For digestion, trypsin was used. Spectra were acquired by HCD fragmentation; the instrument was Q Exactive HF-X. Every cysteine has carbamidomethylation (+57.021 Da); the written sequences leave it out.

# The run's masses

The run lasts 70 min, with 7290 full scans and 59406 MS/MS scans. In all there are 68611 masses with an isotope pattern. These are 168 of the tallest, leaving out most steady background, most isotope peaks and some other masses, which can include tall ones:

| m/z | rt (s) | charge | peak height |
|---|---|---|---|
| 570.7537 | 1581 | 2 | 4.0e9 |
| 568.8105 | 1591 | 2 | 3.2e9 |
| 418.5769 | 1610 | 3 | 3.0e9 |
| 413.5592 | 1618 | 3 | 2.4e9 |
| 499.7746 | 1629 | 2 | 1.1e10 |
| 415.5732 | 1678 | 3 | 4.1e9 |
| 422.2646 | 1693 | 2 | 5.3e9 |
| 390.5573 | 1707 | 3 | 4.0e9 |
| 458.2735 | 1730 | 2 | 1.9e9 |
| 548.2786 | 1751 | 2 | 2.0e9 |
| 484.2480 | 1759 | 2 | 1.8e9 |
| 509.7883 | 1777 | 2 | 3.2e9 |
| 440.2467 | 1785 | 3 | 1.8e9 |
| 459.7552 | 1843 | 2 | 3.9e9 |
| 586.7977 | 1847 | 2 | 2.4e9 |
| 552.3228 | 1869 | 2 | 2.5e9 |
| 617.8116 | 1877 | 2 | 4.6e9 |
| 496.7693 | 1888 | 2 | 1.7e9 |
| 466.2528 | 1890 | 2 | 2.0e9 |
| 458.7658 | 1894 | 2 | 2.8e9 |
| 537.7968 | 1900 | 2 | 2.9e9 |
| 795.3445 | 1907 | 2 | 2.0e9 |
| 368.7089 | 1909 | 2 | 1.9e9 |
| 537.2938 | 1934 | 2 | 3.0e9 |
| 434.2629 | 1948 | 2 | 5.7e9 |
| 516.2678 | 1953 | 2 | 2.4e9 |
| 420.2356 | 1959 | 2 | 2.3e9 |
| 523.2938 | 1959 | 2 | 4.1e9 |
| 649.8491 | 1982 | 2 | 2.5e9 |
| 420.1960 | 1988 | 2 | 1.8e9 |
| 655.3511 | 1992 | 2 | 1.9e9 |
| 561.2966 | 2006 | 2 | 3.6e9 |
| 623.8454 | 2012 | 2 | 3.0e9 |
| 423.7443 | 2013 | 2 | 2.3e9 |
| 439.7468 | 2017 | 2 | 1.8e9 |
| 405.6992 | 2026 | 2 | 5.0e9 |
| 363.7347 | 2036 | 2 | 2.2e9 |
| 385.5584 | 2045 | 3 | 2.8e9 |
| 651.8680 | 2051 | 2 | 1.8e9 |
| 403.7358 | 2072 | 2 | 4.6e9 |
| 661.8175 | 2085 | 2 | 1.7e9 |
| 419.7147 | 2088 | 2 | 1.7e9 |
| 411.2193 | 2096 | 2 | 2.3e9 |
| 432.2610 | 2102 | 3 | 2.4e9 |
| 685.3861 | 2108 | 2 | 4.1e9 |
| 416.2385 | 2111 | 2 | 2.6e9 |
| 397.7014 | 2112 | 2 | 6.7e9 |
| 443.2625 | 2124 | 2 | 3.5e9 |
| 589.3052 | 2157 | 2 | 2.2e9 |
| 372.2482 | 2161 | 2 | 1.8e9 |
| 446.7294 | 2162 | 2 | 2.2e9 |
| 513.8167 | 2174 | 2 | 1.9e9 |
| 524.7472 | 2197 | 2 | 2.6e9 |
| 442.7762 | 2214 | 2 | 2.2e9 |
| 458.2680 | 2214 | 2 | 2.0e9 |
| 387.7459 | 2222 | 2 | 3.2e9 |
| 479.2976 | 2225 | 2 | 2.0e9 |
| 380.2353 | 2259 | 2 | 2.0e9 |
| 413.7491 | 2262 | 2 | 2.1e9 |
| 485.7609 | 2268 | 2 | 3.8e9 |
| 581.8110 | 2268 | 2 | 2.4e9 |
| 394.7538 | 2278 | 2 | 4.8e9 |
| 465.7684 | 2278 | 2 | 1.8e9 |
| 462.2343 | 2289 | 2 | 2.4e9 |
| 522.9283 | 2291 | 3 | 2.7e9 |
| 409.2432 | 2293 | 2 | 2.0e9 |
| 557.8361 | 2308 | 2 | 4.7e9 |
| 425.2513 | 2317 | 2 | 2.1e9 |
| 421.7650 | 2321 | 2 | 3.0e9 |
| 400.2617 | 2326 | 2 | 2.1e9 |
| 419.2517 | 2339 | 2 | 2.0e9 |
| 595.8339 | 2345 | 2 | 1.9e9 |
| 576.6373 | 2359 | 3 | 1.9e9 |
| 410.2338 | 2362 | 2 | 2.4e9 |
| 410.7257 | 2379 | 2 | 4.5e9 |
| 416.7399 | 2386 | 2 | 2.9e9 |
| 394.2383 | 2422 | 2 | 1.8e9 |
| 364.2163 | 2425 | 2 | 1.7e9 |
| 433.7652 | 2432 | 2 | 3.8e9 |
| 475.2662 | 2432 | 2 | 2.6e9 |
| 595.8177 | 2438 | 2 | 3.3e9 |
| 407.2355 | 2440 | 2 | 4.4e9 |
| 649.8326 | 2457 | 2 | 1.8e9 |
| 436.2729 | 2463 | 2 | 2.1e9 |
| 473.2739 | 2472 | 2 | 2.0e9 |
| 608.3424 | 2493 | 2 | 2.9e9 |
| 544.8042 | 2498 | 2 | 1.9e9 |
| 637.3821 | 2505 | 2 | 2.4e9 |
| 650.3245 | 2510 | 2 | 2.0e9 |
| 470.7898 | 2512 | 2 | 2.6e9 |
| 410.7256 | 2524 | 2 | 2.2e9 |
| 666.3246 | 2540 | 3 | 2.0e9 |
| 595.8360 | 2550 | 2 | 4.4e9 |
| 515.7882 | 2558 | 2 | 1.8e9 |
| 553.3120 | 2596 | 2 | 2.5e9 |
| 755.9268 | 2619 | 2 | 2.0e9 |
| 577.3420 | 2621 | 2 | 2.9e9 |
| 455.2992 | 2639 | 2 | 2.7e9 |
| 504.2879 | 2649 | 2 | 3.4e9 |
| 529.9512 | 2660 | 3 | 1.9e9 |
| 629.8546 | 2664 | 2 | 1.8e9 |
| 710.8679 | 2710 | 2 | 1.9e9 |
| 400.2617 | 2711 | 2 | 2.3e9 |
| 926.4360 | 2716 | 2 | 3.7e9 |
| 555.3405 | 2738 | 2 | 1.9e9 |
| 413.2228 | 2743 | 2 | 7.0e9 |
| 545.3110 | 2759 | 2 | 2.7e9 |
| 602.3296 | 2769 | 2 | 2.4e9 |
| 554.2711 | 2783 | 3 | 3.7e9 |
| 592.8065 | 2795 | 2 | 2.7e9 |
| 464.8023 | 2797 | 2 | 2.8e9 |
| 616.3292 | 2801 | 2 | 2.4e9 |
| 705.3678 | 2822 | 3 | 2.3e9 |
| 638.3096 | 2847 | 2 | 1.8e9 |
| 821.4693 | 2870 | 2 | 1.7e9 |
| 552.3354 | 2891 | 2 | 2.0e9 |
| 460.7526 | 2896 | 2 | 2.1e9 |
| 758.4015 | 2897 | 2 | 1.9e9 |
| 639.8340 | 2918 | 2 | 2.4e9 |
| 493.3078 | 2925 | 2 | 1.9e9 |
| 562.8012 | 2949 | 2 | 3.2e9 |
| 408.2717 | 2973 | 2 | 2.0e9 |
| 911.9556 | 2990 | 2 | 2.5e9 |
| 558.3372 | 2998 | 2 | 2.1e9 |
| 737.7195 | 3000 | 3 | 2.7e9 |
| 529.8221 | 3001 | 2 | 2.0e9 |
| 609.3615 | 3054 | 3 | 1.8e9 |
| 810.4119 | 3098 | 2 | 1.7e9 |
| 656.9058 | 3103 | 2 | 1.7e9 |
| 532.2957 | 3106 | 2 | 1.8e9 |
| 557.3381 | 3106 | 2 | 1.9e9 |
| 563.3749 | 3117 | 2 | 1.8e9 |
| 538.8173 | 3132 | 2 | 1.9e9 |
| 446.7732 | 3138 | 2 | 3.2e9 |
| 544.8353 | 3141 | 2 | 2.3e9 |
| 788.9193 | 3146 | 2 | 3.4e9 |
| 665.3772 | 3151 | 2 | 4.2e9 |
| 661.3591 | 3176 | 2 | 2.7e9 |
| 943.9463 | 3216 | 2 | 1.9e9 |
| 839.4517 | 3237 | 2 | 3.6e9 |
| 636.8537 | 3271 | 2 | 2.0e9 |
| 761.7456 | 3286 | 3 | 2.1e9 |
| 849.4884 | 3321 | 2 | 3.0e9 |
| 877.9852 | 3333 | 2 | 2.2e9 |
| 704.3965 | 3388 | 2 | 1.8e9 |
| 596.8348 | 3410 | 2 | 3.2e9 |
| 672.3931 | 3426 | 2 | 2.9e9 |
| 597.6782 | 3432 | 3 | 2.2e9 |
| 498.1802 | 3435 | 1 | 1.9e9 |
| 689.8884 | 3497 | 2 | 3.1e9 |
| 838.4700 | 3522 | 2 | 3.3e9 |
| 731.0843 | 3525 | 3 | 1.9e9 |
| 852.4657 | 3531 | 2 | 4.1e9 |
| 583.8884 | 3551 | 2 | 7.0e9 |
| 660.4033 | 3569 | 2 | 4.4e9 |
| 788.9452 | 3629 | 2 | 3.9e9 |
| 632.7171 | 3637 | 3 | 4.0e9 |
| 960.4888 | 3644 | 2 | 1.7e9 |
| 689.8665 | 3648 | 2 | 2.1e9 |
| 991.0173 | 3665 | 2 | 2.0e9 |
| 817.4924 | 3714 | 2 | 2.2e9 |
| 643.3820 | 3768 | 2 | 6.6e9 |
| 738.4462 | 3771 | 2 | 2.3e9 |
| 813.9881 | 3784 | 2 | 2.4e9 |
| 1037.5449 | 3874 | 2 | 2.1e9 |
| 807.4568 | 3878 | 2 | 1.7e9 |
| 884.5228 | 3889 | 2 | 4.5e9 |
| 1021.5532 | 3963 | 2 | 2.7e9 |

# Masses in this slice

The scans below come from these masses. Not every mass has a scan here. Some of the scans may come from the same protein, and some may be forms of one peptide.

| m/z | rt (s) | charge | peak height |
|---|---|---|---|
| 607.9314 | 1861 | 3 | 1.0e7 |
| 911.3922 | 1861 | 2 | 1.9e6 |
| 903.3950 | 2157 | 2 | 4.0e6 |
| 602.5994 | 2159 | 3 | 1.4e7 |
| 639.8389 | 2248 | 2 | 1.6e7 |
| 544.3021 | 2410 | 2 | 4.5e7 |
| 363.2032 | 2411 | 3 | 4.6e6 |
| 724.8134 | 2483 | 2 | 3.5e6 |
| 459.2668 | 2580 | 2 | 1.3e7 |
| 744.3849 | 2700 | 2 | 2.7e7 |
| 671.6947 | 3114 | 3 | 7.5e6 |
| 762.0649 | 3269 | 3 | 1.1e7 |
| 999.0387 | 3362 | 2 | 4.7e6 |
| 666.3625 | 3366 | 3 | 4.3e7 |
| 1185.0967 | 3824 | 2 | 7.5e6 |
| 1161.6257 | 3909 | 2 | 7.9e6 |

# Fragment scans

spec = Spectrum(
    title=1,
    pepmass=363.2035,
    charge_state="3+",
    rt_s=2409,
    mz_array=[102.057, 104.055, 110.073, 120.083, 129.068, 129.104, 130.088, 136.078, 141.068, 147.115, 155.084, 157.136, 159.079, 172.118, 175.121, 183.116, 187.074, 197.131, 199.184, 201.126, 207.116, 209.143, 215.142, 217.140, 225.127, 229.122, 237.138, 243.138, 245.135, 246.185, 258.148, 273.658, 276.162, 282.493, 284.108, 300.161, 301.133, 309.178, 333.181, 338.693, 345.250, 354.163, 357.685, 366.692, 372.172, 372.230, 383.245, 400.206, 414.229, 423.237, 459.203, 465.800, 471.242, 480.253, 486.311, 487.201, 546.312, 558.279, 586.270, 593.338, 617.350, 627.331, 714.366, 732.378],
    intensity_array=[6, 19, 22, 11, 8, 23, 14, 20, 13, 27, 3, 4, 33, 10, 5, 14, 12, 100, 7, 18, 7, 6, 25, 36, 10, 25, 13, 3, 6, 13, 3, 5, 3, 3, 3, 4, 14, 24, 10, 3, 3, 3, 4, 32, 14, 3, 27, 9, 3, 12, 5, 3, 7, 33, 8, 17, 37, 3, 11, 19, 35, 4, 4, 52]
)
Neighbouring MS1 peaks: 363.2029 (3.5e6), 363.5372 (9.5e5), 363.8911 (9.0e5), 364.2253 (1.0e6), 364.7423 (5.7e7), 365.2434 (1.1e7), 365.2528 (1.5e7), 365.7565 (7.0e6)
Annotation:
102.057 → a1
110.073 → immonium H
129.104 → y1-H2O
130.088 → y1-NH3
136.078 → immonium Y
147.115 → y1
159.079 → internal-DA-CO
187.074 → internal-DA
201.126 → internal-LD-CO
209.143 → internal-HV-CO
215.142 → a2
225.127 → b2-H2O
229.122 → internal-LD
237.138 → internal-HV
243.138 → b2
246.185 → y2
273.658 → y4^2
282.493 → y7^3
300.161 → internal-LDA
301.133 → internal-YH
309.178 → y5^2
357.685 → y6-H2O^2
366.692 → y6^2
372.172 → internal-AYH
383.245 → y3
400.206 → internal-YHV
414.229 → y7-H2O^2
423.237 → y7^2
471.242 → b8^2
487.201 → internal-DAYH
546.312 → y4
617.350 → y5
714.366 → y6-H2O
732.378 → y6
Proposed peptide: ELLDAYHVK 99%
From: DNA polymerase I (polA, A0A1D2LXK9)

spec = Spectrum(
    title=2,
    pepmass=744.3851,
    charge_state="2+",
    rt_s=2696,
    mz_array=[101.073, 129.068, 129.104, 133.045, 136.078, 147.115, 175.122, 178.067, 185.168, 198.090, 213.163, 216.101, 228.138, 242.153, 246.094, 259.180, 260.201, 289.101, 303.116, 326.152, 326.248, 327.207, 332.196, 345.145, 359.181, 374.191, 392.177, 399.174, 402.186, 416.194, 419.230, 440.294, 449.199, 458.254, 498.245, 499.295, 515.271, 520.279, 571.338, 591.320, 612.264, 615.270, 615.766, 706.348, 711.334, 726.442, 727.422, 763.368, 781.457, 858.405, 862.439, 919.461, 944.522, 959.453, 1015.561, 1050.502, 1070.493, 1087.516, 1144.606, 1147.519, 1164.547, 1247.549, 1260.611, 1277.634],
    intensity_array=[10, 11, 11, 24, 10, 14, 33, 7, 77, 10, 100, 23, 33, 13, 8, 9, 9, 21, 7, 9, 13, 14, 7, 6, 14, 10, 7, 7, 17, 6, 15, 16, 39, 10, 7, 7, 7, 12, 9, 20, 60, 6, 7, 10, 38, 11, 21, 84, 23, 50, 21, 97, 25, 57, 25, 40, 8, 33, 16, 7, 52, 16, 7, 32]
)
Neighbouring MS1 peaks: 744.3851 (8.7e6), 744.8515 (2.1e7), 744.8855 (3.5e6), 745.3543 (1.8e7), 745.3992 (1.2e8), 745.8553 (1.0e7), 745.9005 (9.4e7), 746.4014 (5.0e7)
Annotation:
101.073 → a2
129.068 → b2
129.104 → y1-H2O
136.078 → immonium Y
147.115 → y1
198.090 → b3-H2O
216.101 → b3
260.201 → y2
326.152 → b4-H2O
781.457 → y7
944.522 → y8
1015.561 → y9
1144.606 → y10
Proposed peptide: GASQEAYSSTFVIK 90%
From: ABC transporter permease (BTBSAS_50134, A0A1D2LMK8)

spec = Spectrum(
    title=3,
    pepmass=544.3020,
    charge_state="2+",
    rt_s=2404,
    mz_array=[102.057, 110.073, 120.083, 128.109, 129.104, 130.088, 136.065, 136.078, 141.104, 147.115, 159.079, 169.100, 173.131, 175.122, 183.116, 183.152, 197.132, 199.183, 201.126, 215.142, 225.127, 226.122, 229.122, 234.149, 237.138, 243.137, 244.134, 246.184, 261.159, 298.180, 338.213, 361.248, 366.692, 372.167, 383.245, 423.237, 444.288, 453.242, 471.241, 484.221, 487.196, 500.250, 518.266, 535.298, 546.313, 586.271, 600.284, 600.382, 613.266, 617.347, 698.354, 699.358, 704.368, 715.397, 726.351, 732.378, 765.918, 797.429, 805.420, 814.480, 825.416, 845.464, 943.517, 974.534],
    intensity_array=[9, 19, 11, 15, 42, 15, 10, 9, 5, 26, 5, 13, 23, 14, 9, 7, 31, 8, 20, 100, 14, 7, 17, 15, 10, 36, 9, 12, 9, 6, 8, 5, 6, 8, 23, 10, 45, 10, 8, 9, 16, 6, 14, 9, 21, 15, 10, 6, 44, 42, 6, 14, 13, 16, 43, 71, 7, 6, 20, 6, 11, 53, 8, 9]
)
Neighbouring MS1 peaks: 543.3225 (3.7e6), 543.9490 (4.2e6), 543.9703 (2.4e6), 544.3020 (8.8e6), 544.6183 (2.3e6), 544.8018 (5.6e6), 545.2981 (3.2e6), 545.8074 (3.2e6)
The same neutral mass as scan 1, at another charge and at about the same time. Shared peaks include scan 1's y1, y2, y3, y4, y5, y6, y6^2 and y7^2.
Annotation:
102.057 → a1
110.073 → immonium H
129.104 → y1-H2O
130.088 → y1-NH3
136.078 → immonium Y
147.115 → y1
201.126 → internal-LD-CO
215.142 → a2
225.127 → b2-H2O
229.122 → internal-LD
237.138 → internal-HV
243.137 → b2
246.184 → y2
338.213 → b3-H2O
366.692 → y6^2
383.245 → y3
423.237 → y7^2
453.242 → b4-H2O
471.241 → b8^2
535.298 → prec-H2O^2
546.313 → y4
617.347 → y5
732.378 → y6
845.464 → y7
Proposed peptide: ELLDAYHVK 99%
From: DNA polymerase I (polA, A0A1D2LXK9)

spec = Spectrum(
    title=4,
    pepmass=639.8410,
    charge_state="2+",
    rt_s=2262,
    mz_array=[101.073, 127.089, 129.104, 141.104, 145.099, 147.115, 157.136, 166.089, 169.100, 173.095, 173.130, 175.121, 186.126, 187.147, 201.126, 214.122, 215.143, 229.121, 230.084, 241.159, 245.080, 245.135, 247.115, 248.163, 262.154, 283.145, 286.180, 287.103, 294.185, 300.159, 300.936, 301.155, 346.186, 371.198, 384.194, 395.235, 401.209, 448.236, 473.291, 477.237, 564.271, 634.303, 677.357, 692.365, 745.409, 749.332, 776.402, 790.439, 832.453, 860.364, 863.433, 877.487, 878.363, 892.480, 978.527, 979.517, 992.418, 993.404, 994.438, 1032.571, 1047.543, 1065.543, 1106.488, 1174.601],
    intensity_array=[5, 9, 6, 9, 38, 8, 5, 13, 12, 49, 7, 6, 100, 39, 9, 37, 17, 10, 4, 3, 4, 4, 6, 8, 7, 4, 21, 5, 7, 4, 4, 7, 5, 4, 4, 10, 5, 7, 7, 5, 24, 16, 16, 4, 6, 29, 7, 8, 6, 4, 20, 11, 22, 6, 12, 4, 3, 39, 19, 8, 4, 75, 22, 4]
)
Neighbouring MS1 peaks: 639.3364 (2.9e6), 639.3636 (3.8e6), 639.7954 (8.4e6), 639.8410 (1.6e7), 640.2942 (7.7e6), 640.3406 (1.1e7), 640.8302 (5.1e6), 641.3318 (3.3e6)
Annotation:
129.104 → y1-H2O
147.115 → y1
186.126 → a2
214.122 → b2
248.163 → y2
283.145 → b3-H2O
301.155 → b3
384.194 → b4-H2O
477.237 → y4
564.271 → y5
677.357 → y6
790.439 → y7
978.527 → y9
1047.543 → y10-H2O
Proposed peptide: NVSTSLISNDTK 99%
From: ABC transporter permease (BTBSAS_50134, A0A1D2LMK8)
Apparently also in the isolation window: TALDENGEWSR (2+), giving b2 173.095, y1 175.121, y2 262.154, b3 286.180, b4 401.209, y3 448.236, y5 634.303, y8 992.418

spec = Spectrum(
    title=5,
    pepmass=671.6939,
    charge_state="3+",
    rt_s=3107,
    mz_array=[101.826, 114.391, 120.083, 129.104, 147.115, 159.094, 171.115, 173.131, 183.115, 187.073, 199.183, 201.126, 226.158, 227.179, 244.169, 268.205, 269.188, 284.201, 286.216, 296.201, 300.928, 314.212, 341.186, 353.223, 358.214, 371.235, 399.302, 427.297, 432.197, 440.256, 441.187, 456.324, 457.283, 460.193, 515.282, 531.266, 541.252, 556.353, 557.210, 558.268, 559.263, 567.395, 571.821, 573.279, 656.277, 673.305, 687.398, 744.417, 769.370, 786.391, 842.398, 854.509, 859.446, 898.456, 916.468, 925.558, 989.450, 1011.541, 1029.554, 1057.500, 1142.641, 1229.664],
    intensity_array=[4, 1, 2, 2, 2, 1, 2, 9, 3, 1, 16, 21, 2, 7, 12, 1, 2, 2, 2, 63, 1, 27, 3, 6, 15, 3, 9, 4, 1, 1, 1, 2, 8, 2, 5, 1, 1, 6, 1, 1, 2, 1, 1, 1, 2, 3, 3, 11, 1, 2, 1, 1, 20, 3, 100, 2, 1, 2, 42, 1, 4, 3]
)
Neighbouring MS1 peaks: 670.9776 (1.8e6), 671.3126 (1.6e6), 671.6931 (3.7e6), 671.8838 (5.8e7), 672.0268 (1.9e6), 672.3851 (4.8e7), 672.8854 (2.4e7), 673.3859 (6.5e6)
Annotation:
120.083 → immonium F
129.104 → y1-H2O
147.115 → y1
226.158 → b2
244.169 → y2
284.201 → y5^2
567.395 → y5
854.509 → y8
989.450 → b8
Proposed peptide: KPEQM(ox)PDFVADATPLLPK 90%
From: ABC transporter permease (BTBSAS_50134, A0A1D2LMK8)

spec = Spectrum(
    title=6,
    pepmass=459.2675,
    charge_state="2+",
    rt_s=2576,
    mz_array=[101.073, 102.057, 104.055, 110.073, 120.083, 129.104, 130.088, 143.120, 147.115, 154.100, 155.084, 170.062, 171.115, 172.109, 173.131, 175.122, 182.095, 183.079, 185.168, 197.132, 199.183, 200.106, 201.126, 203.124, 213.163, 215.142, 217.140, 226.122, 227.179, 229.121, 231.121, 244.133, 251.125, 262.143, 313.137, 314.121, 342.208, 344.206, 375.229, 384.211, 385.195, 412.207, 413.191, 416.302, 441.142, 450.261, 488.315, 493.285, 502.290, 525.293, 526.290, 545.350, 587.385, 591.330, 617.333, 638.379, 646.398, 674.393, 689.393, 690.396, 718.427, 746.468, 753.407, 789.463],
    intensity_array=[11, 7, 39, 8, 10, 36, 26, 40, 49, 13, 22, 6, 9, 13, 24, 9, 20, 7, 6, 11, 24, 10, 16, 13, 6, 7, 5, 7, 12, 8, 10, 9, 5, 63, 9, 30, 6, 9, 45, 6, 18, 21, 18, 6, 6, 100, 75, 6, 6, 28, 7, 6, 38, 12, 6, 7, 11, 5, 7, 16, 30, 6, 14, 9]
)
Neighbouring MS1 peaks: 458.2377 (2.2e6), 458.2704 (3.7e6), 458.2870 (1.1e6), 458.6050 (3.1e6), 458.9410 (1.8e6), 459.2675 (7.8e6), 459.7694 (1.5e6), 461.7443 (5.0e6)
Annotation:
101.073 → a1
104.055 → immonium M
129.104 → y1-H2O
130.088 → y1-NH3
147.115 → y1
172.109 → a2
182.095 → b2-H2O
183.079 → b2-NH3
185.168 → internal-VL-CO
199.183 → internal-LL-CO
200.106 → b2
201.126 → internal-LD-CO
203.124 → internal-MV-CO
213.163 → internal-VL
227.179 → internal-LL
229.121 → internal-LD
231.121 → internal-MV
244.133 → y2-H2O
262.143 → y2
313.137 → b3-H2O
314.121 → b3-NH3
342.208 → internal-LLD
344.206 → internal-MVL
375.229 → y3
412.207 → b4-H2O
413.191 → b4-NH3
450.261 → prec-H2O^2
488.315 → y4
525.293 → b5-H2O
587.385 → y5
638.379 → b6-H2O
718.427 → y6
753.407 → b7-H2O
789.463 → y7
Proposed peptide: QAMVLLDK 99%
From: DNA polymerase I (polA, A0A1D2LXK9)

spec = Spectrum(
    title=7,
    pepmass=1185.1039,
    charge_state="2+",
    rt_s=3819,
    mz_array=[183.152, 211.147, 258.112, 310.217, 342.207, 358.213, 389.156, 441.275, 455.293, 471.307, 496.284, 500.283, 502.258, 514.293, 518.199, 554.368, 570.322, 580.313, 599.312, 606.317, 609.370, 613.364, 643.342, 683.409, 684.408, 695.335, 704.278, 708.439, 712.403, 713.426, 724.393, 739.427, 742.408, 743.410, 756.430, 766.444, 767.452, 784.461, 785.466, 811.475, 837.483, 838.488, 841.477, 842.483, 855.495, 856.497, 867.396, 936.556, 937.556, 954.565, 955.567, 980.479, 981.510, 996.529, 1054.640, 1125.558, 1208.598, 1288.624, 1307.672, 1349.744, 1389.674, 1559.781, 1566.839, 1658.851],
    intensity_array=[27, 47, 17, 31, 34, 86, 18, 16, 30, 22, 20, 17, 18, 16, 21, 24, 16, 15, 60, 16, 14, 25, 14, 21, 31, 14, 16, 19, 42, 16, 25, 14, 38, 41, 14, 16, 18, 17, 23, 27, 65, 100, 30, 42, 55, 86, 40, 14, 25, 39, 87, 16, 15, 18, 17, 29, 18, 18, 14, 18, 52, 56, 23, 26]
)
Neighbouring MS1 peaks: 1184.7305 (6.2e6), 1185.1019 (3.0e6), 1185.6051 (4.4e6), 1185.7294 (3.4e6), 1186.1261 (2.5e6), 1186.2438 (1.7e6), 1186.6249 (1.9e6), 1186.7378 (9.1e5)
Annotation:
358.213 → y3
389.156 → b3
518.199 → b4
704.278 → b5
724.393 → y12-H2O^2
996.529 → y8
1566.839 → y13
Proposed peptide: MEQEWVTNELINTFYLPNK 90%
From: ABC transporter permease (BTBSAS_50134, A0A1D2LMK8)

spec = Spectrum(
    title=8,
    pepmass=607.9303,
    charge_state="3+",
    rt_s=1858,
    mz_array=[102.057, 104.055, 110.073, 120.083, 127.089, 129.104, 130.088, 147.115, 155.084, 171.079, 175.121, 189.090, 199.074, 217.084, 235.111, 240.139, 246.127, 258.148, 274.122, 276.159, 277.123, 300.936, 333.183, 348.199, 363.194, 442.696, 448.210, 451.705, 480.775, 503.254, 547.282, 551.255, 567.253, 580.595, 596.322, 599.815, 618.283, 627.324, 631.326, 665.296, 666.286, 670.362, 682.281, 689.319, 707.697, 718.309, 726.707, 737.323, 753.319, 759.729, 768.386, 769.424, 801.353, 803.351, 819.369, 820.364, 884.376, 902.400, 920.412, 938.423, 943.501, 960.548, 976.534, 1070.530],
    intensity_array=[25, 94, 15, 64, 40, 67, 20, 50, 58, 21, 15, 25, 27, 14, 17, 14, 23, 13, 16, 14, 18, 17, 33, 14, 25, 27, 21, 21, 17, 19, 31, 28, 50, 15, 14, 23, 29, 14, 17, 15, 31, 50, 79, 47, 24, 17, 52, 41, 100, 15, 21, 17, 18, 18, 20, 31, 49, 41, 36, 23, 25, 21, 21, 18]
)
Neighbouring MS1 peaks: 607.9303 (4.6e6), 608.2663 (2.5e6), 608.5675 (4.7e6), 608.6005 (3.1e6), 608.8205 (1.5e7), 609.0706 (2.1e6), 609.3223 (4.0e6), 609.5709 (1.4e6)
Annotation:
102.057 → a1
104.055 → immonium M
120.083 → immonium F
129.104 → y1-H2O
130.088 → y1-NH3
147.115 → y1
189.090 → a2
199.074 → b2-H2O
217.084 → b2
258.148 → y2-H2O
276.159 → y2
363.194 → y3
503.254 → y5-CH4SO
567.253 → y5
618.283 → y6-CH4SO
665.296 → y12^2
682.281 → y6
689.319 → y7-CH4SO
718.309 → b6-H2O
753.319 → y7
803.351 → y14^2
819.369 → b7-H2O
820.364 → y8-CH4SO
920.412 → b8-H2O
938.423 → b8
Proposed peptide: ESFEKDTTMADGM(ox)SEK 95%
From: ABC transporter permease (BTBSAS_50134, A0A1D2LMK8)

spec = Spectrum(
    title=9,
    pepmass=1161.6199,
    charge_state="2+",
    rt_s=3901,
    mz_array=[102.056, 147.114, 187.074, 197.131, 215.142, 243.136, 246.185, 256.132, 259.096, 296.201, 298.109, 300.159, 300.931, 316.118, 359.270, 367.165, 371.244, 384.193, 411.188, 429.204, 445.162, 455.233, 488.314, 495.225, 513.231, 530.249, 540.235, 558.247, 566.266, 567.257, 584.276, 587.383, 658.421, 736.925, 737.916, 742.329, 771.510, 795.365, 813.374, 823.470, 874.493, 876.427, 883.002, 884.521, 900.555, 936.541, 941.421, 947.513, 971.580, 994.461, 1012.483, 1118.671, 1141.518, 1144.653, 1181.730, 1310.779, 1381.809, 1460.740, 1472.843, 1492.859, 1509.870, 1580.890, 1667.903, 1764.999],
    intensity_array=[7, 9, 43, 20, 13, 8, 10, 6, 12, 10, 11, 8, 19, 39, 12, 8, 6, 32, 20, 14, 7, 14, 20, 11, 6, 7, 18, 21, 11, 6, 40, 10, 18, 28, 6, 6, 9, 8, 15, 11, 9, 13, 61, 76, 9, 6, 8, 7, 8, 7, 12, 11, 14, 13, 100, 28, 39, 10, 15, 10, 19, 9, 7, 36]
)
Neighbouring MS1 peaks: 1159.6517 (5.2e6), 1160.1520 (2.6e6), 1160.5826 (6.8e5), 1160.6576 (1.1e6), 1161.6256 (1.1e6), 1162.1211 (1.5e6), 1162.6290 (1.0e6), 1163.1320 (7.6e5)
Annotation:
102.056 → a1
147.114 → y1
187.074 → internal-GE
215.142 → a2
243.136 → b2
246.185 → y2
256.132 → internal-PSA
259.096 → internal-EE
298.109 → internal-GEE-H2O
300.159 → b3
316.118 → internal-GEE
359.270 → y3
384.193 → internal-PSAQ
411.188 → b4-H2O
429.204 → b4
455.233 → internal-PSAQA
488.314 → y4
530.249 → a5
540.235 → b5-H2O
558.247 → b5
584.276 → internal-PSAQAE
587.383 → y5
658.421 → y6
742.329 → b7
771.510 → y7
795.365 → b8-H2O
813.374 → b8
874.493 → y17-NH3^2
883.002 → y17^2
900.555 → y8
941.421 → b9
947.513 → y18^2
971.580 → y9
994.461 → b10-H2O
1012.483 → b10
1141.518 → b11
1181.730 → y11
1310.779 → y12
1381.809 → y13
1492.859 → y14-NH3
1509.870 → y14
1580.890 → y15
1764.999 → y17
Proposed peptide: ELGEEPSAQAEPLAEIAVEIVK 99%
From: DNA polymerase I (polA, A0A1D2LXK9)

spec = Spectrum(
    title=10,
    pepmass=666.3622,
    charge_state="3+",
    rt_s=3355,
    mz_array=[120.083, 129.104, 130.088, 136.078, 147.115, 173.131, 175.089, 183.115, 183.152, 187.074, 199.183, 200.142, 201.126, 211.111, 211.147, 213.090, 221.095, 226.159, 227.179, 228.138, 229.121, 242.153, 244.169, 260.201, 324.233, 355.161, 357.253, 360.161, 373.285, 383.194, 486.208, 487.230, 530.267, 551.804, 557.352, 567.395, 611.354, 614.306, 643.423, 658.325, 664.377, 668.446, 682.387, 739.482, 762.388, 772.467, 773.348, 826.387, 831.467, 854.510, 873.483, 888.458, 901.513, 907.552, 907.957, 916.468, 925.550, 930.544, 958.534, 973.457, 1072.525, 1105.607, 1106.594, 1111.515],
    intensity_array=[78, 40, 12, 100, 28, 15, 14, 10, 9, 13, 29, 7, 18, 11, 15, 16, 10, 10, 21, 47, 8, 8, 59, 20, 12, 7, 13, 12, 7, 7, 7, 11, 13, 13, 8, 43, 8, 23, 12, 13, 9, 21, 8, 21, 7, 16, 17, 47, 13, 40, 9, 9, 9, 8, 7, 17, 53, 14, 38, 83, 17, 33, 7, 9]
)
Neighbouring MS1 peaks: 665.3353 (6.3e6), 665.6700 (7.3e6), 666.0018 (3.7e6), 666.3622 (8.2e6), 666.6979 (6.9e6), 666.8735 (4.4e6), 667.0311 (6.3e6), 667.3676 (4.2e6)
Against scan 5, this peptide measures about 16.00 Da lighter. The peaks in common include that scan's b2, y1, y2, y5 and y8. Shifted by that mass: scan 5's b8 to 973.457.
Annotation:
120.083 → immonium F
129.104 → y1-H2O
130.088 → y1-NH3
147.115 → y1
183.152 → internal-PL-CO
187.074 → internal-AD
199.183 → internal-LL-CO
211.147 → internal-PL
213.090 → internal-PD
226.159 → b2
227.179 → internal-LL
244.169 → y2
324.233 → internal-PLL
357.253 → y3
360.161 → internal-PDF
486.208 → internal-PEQM
487.230 → b8^2
530.267 → internal-PDFVA
567.395 → y5
614.306 → b5
668.446 → y6
739.482 → y7
826.387 → b7
854.510 → y8
925.550 → y9
973.457 → b8
1072.525 → b9
Proposed peptide: KPEQMPDFVADATPLLPK 99%
From: ABC transporter permease (BTBSAS_50134, A0A1D2LMK8)
Apparently also in the isolation window: LNFGEEAQAILK (2+), giving b2 228.138, y2 260.201, y3 373.285, y6 643.423, y7 772.467, y8 901.513, y9 958.534, y10 1105.607

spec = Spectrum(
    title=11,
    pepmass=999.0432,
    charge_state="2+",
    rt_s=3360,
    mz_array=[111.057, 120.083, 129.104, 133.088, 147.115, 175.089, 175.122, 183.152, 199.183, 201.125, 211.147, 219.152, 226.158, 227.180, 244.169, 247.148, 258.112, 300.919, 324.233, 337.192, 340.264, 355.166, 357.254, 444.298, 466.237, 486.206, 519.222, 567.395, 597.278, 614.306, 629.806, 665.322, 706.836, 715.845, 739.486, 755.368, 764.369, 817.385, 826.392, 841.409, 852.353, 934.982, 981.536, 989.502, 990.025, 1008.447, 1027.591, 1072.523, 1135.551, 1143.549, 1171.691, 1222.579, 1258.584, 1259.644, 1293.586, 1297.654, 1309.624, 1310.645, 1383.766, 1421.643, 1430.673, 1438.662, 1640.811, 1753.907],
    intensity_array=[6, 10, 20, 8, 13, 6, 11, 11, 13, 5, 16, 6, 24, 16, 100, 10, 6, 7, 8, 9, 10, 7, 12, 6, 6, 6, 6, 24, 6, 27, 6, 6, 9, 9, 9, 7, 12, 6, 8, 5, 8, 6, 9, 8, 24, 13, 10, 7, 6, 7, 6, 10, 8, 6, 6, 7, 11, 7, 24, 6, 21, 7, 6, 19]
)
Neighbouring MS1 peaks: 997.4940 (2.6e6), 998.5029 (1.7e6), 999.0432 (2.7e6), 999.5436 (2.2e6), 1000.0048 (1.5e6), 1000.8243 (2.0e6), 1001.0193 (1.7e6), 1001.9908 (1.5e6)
The same neutral mass as scan 10, at another charge and at about the same time. Shared peaks include scan 10's b5, b7, b9, y1, y2, y3, y5 and y7.
Annotation:
120.083 → immonium F
129.104 → y1-H2O
147.115 → y1
183.152 → internal-PL-CO
199.183 → internal-LL-CO
211.147 → internal-PL
219.152 → internal-FV-CO
226.158 → b2
227.180 → internal-LL
244.169 → y2
247.148 → internal-FV
258.112 → internal-EQ
324.233 → internal-PLL
337.192 → b3-H2O
355.166 → internal-PEQ
357.254 → y3
466.237 → b4-NH3
486.206 → internal-PEQM
567.395 → y5
597.278 → b5-NH3
614.306 → b5
629.806 → b11^2
665.322 → b12^2
706.836 → b13-H2O^2
715.845 → b13^2
739.486 → y7
755.368 → b14-H2O^2
764.369 → b14^2
826.392 → b7
934.982 → y17^2
990.025 → prec-H2O^2
1072.523 → b9
1143.549 → b10
1171.691 → y11
1258.584 → b11
1383.766 → y13
1430.673 → b13
1640.811 → b15
1753.907 → b16
Proposed peptide: KPEQMPDFVADATPLLPK 99%
From: ABC transporter permease (BTBSAS_50134, A0A1D2LMK8)

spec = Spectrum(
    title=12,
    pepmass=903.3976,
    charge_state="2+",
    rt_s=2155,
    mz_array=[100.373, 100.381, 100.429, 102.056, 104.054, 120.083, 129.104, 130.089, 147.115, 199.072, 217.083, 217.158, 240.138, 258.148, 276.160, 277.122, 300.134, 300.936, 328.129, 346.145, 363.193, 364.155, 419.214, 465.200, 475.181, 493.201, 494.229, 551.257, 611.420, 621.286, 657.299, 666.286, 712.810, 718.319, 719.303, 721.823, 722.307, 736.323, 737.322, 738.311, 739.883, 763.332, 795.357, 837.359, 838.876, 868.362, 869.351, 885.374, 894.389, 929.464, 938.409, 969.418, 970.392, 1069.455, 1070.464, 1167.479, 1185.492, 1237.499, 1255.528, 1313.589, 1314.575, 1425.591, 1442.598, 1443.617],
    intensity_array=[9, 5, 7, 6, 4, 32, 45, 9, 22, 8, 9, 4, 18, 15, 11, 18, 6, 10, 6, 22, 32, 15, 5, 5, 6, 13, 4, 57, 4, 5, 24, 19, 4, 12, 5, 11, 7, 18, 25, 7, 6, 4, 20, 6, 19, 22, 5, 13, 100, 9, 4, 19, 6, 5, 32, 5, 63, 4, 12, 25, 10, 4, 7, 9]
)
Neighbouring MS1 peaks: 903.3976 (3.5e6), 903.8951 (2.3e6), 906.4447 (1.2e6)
Against scan 8, the neutral mass is about 15.99 Da lighter. Shared peaks include that scan's b2, b8, y1, y2 and y3. Moved by the same mass, divided by the ion's charge: scan 8's y5 to 551.257, y6 to 666.286, y7 to 737.322, y12^2 to 657.299, y14^2 to 795.357.
Annotation:
102.056 → a1
104.054 → immonium M
120.083 → immonium F
129.104 → y1-H2O
130.089 → y1-NH3
147.115 → y1
199.072 → b2-H2O
217.083 → b2
258.148 → y2-H2O
276.160 → y2
277.122 → internal-FE
346.145 → b3-H2O
363.193 → y3
364.155 → b3
475.181 → b4-H2O
493.201 → b4
494.229 → y4
551.257 → y5
621.286 → b5
657.299 → y12^2
666.286 → y6
712.810 → y13-H2O^2
718.319 → b6-H2O
719.303 → b6-NH3
721.823 → y13^2
722.307 → b13^2
736.323 → b6
737.322 → y7
795.357 → y14^2
838.876 → y15^2
868.362 → y8
894.389 → prec-H2O^2
938.409 → b8
969.418 → y9
1069.455 → b9
1070.464 → y10
1167.479 → y11-H2O
1185.492 → y11
1255.528 → b11
1313.589 → y12
1425.591 → b13-H2O
1443.617 → b13
Proposed peptide: ESFEKDTTMADGMSEK 99%
From: ABC transporter permease (BTBSAS_50134, A0A1D2LMK8)

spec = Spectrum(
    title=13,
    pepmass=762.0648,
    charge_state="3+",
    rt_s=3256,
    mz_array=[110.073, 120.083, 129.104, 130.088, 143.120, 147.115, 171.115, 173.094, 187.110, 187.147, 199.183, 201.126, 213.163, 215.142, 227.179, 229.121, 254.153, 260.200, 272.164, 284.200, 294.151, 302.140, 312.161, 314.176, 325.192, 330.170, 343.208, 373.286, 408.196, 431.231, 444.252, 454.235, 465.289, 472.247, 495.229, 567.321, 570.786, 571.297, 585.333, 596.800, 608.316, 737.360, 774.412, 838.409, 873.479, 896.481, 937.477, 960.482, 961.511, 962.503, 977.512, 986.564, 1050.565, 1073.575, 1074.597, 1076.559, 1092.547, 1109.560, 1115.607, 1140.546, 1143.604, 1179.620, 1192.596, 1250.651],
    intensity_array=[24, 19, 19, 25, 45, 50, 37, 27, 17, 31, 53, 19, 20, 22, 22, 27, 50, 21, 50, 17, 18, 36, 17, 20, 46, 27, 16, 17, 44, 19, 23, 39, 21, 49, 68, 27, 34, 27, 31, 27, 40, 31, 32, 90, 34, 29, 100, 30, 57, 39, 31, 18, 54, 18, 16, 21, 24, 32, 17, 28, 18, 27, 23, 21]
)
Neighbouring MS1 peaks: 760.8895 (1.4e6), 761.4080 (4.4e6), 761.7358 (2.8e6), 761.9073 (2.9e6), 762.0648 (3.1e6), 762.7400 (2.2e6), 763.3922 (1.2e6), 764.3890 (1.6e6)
Annotation:
110.073 → immonium H
120.083 → immonium F
129.104 → y1-H2O
130.088 → y1-NH3
147.115 → y1
201.126 → a2
229.121 → b2
312.161 → b3-H2O
314.176 → y3-NH3
330.170 → b3
977.512 → y19^2
1076.559 → y21-H2O^2
1092.547 → y10
Proposed peptide: LDTLVADIHAAAGTEFNVNSPK with an M+1 precursor 35%; or none of these 65%
From: DNA polymerase I (polA, A0A1D2LXK9), if the peptide is right

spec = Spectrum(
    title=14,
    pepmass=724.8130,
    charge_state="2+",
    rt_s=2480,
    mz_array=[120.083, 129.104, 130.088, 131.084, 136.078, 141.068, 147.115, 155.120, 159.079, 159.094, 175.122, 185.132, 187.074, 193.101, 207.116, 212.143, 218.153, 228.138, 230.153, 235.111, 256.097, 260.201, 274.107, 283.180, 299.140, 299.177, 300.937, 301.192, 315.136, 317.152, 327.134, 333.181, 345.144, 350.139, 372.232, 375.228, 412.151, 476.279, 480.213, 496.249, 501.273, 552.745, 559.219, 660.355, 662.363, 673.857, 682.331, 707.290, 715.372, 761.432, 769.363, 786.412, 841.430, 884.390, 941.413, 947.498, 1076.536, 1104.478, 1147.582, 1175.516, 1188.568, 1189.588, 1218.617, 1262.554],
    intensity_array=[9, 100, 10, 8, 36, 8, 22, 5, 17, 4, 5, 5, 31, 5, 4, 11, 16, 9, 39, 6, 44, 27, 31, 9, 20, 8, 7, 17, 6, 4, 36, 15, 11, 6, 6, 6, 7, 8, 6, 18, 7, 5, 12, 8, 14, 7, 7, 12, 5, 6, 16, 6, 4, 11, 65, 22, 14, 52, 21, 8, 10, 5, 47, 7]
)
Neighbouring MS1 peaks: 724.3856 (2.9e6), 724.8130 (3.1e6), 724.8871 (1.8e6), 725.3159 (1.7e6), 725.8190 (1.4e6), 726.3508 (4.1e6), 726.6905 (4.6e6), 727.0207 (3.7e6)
Annotation:
129.104 → y1-H2O
130.088 → y1-NH3
136.078 → immonium Y
147.115 → y1
159.079 → a2
159.094 → immonium W
187.074 → b2
207.116 → internal-AY-CO
218.153 → y2
235.111 → internal-AY
256.097 → b3-H2O
274.107 → b3
317.152 → a4
327.134 → b4-H2O
333.181 → y3
345.144 → b4
350.139 → internal-YDA
496.249 → y4
552.745 → y9^2
682.331 → y5
769.363 → y6
884.390 → y7
941.413 → y8
1104.478 → y9
1175.516 → y10
1262.554 → y11
Proposed peptide: ADSAYGDSWYDAK 99%
From: DNA polymerase I (polA, A0A1D2LXK9)

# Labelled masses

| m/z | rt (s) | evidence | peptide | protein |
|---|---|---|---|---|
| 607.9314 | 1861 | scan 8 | ESFEKDTTMADGM(ox)SEK | ABC transporter permease (A0A1D2LMK8) |
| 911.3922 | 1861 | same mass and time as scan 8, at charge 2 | ESFEKDTTMADGM(ox)SEK | ABC transporter permease (A0A1D2LMK8) |
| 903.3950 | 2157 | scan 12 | ESFEKDTTMADGMSEK | ABC transporter permease (A0A1D2LMK8) |
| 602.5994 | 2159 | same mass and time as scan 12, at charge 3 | ESFEKDTTMADGMSEK | ABC transporter permease (A0A1D2LMK8) |
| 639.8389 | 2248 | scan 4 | NVSTSLISNDTK | ABC transporter permease (A0A1D2LMK8) |
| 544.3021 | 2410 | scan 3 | ELLDAYHVK | polA |
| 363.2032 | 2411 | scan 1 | ELLDAYHVK | polA |
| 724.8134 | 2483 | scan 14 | ADSAYGDSWYDAK | polA |
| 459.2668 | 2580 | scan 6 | QAMVLLDK | polA |
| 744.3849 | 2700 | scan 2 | GASQEAYSSTFVIK | ABC transporter permease (A0A1D2LMK8) |
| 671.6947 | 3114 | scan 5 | KPEQM(ox)PDFVADATPLLPK | ABC transporter permease (A0A1D2LMK8) |
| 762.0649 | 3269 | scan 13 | LDTLVADIHAAAGTEFNVNSPK with an M+1 precursor (only a guess) | polA, if the peptide is right |
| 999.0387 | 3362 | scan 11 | KPEQMPDFVADATPLLPK | ABC transporter permease (A0A1D2LMK8) |
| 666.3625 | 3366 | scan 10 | KPEQMPDFVADATPLLPK | ABC transporter permease (A0A1D2LMK8) |
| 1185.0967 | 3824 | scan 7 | MEQEWVTNELINTFYLPNK | ABC transporter permease (A0A1D2LMK8) |
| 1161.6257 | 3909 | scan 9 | ELGEEPSAQAEPLAEIAVEIVK | polA |

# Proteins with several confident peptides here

- Scans 1, 3, 6, 9 and 14: 4 peptides of DNA polymerase I (polA, A0A1D2LXK9). These scans cover residues 94-102, 287-308, 809-816 and 867-879 of its 879 residues. Scan 13 may belong here too.
- Scans 2, 4, 5, 7, 8, 10, 11 and 12: 5 peptides of ABC transporter permease (BTBSAS_50134, A0A1D2LMK8). These scans cover residues 237-255, 267-282, 290-321 and 418-429 of its 499 residues.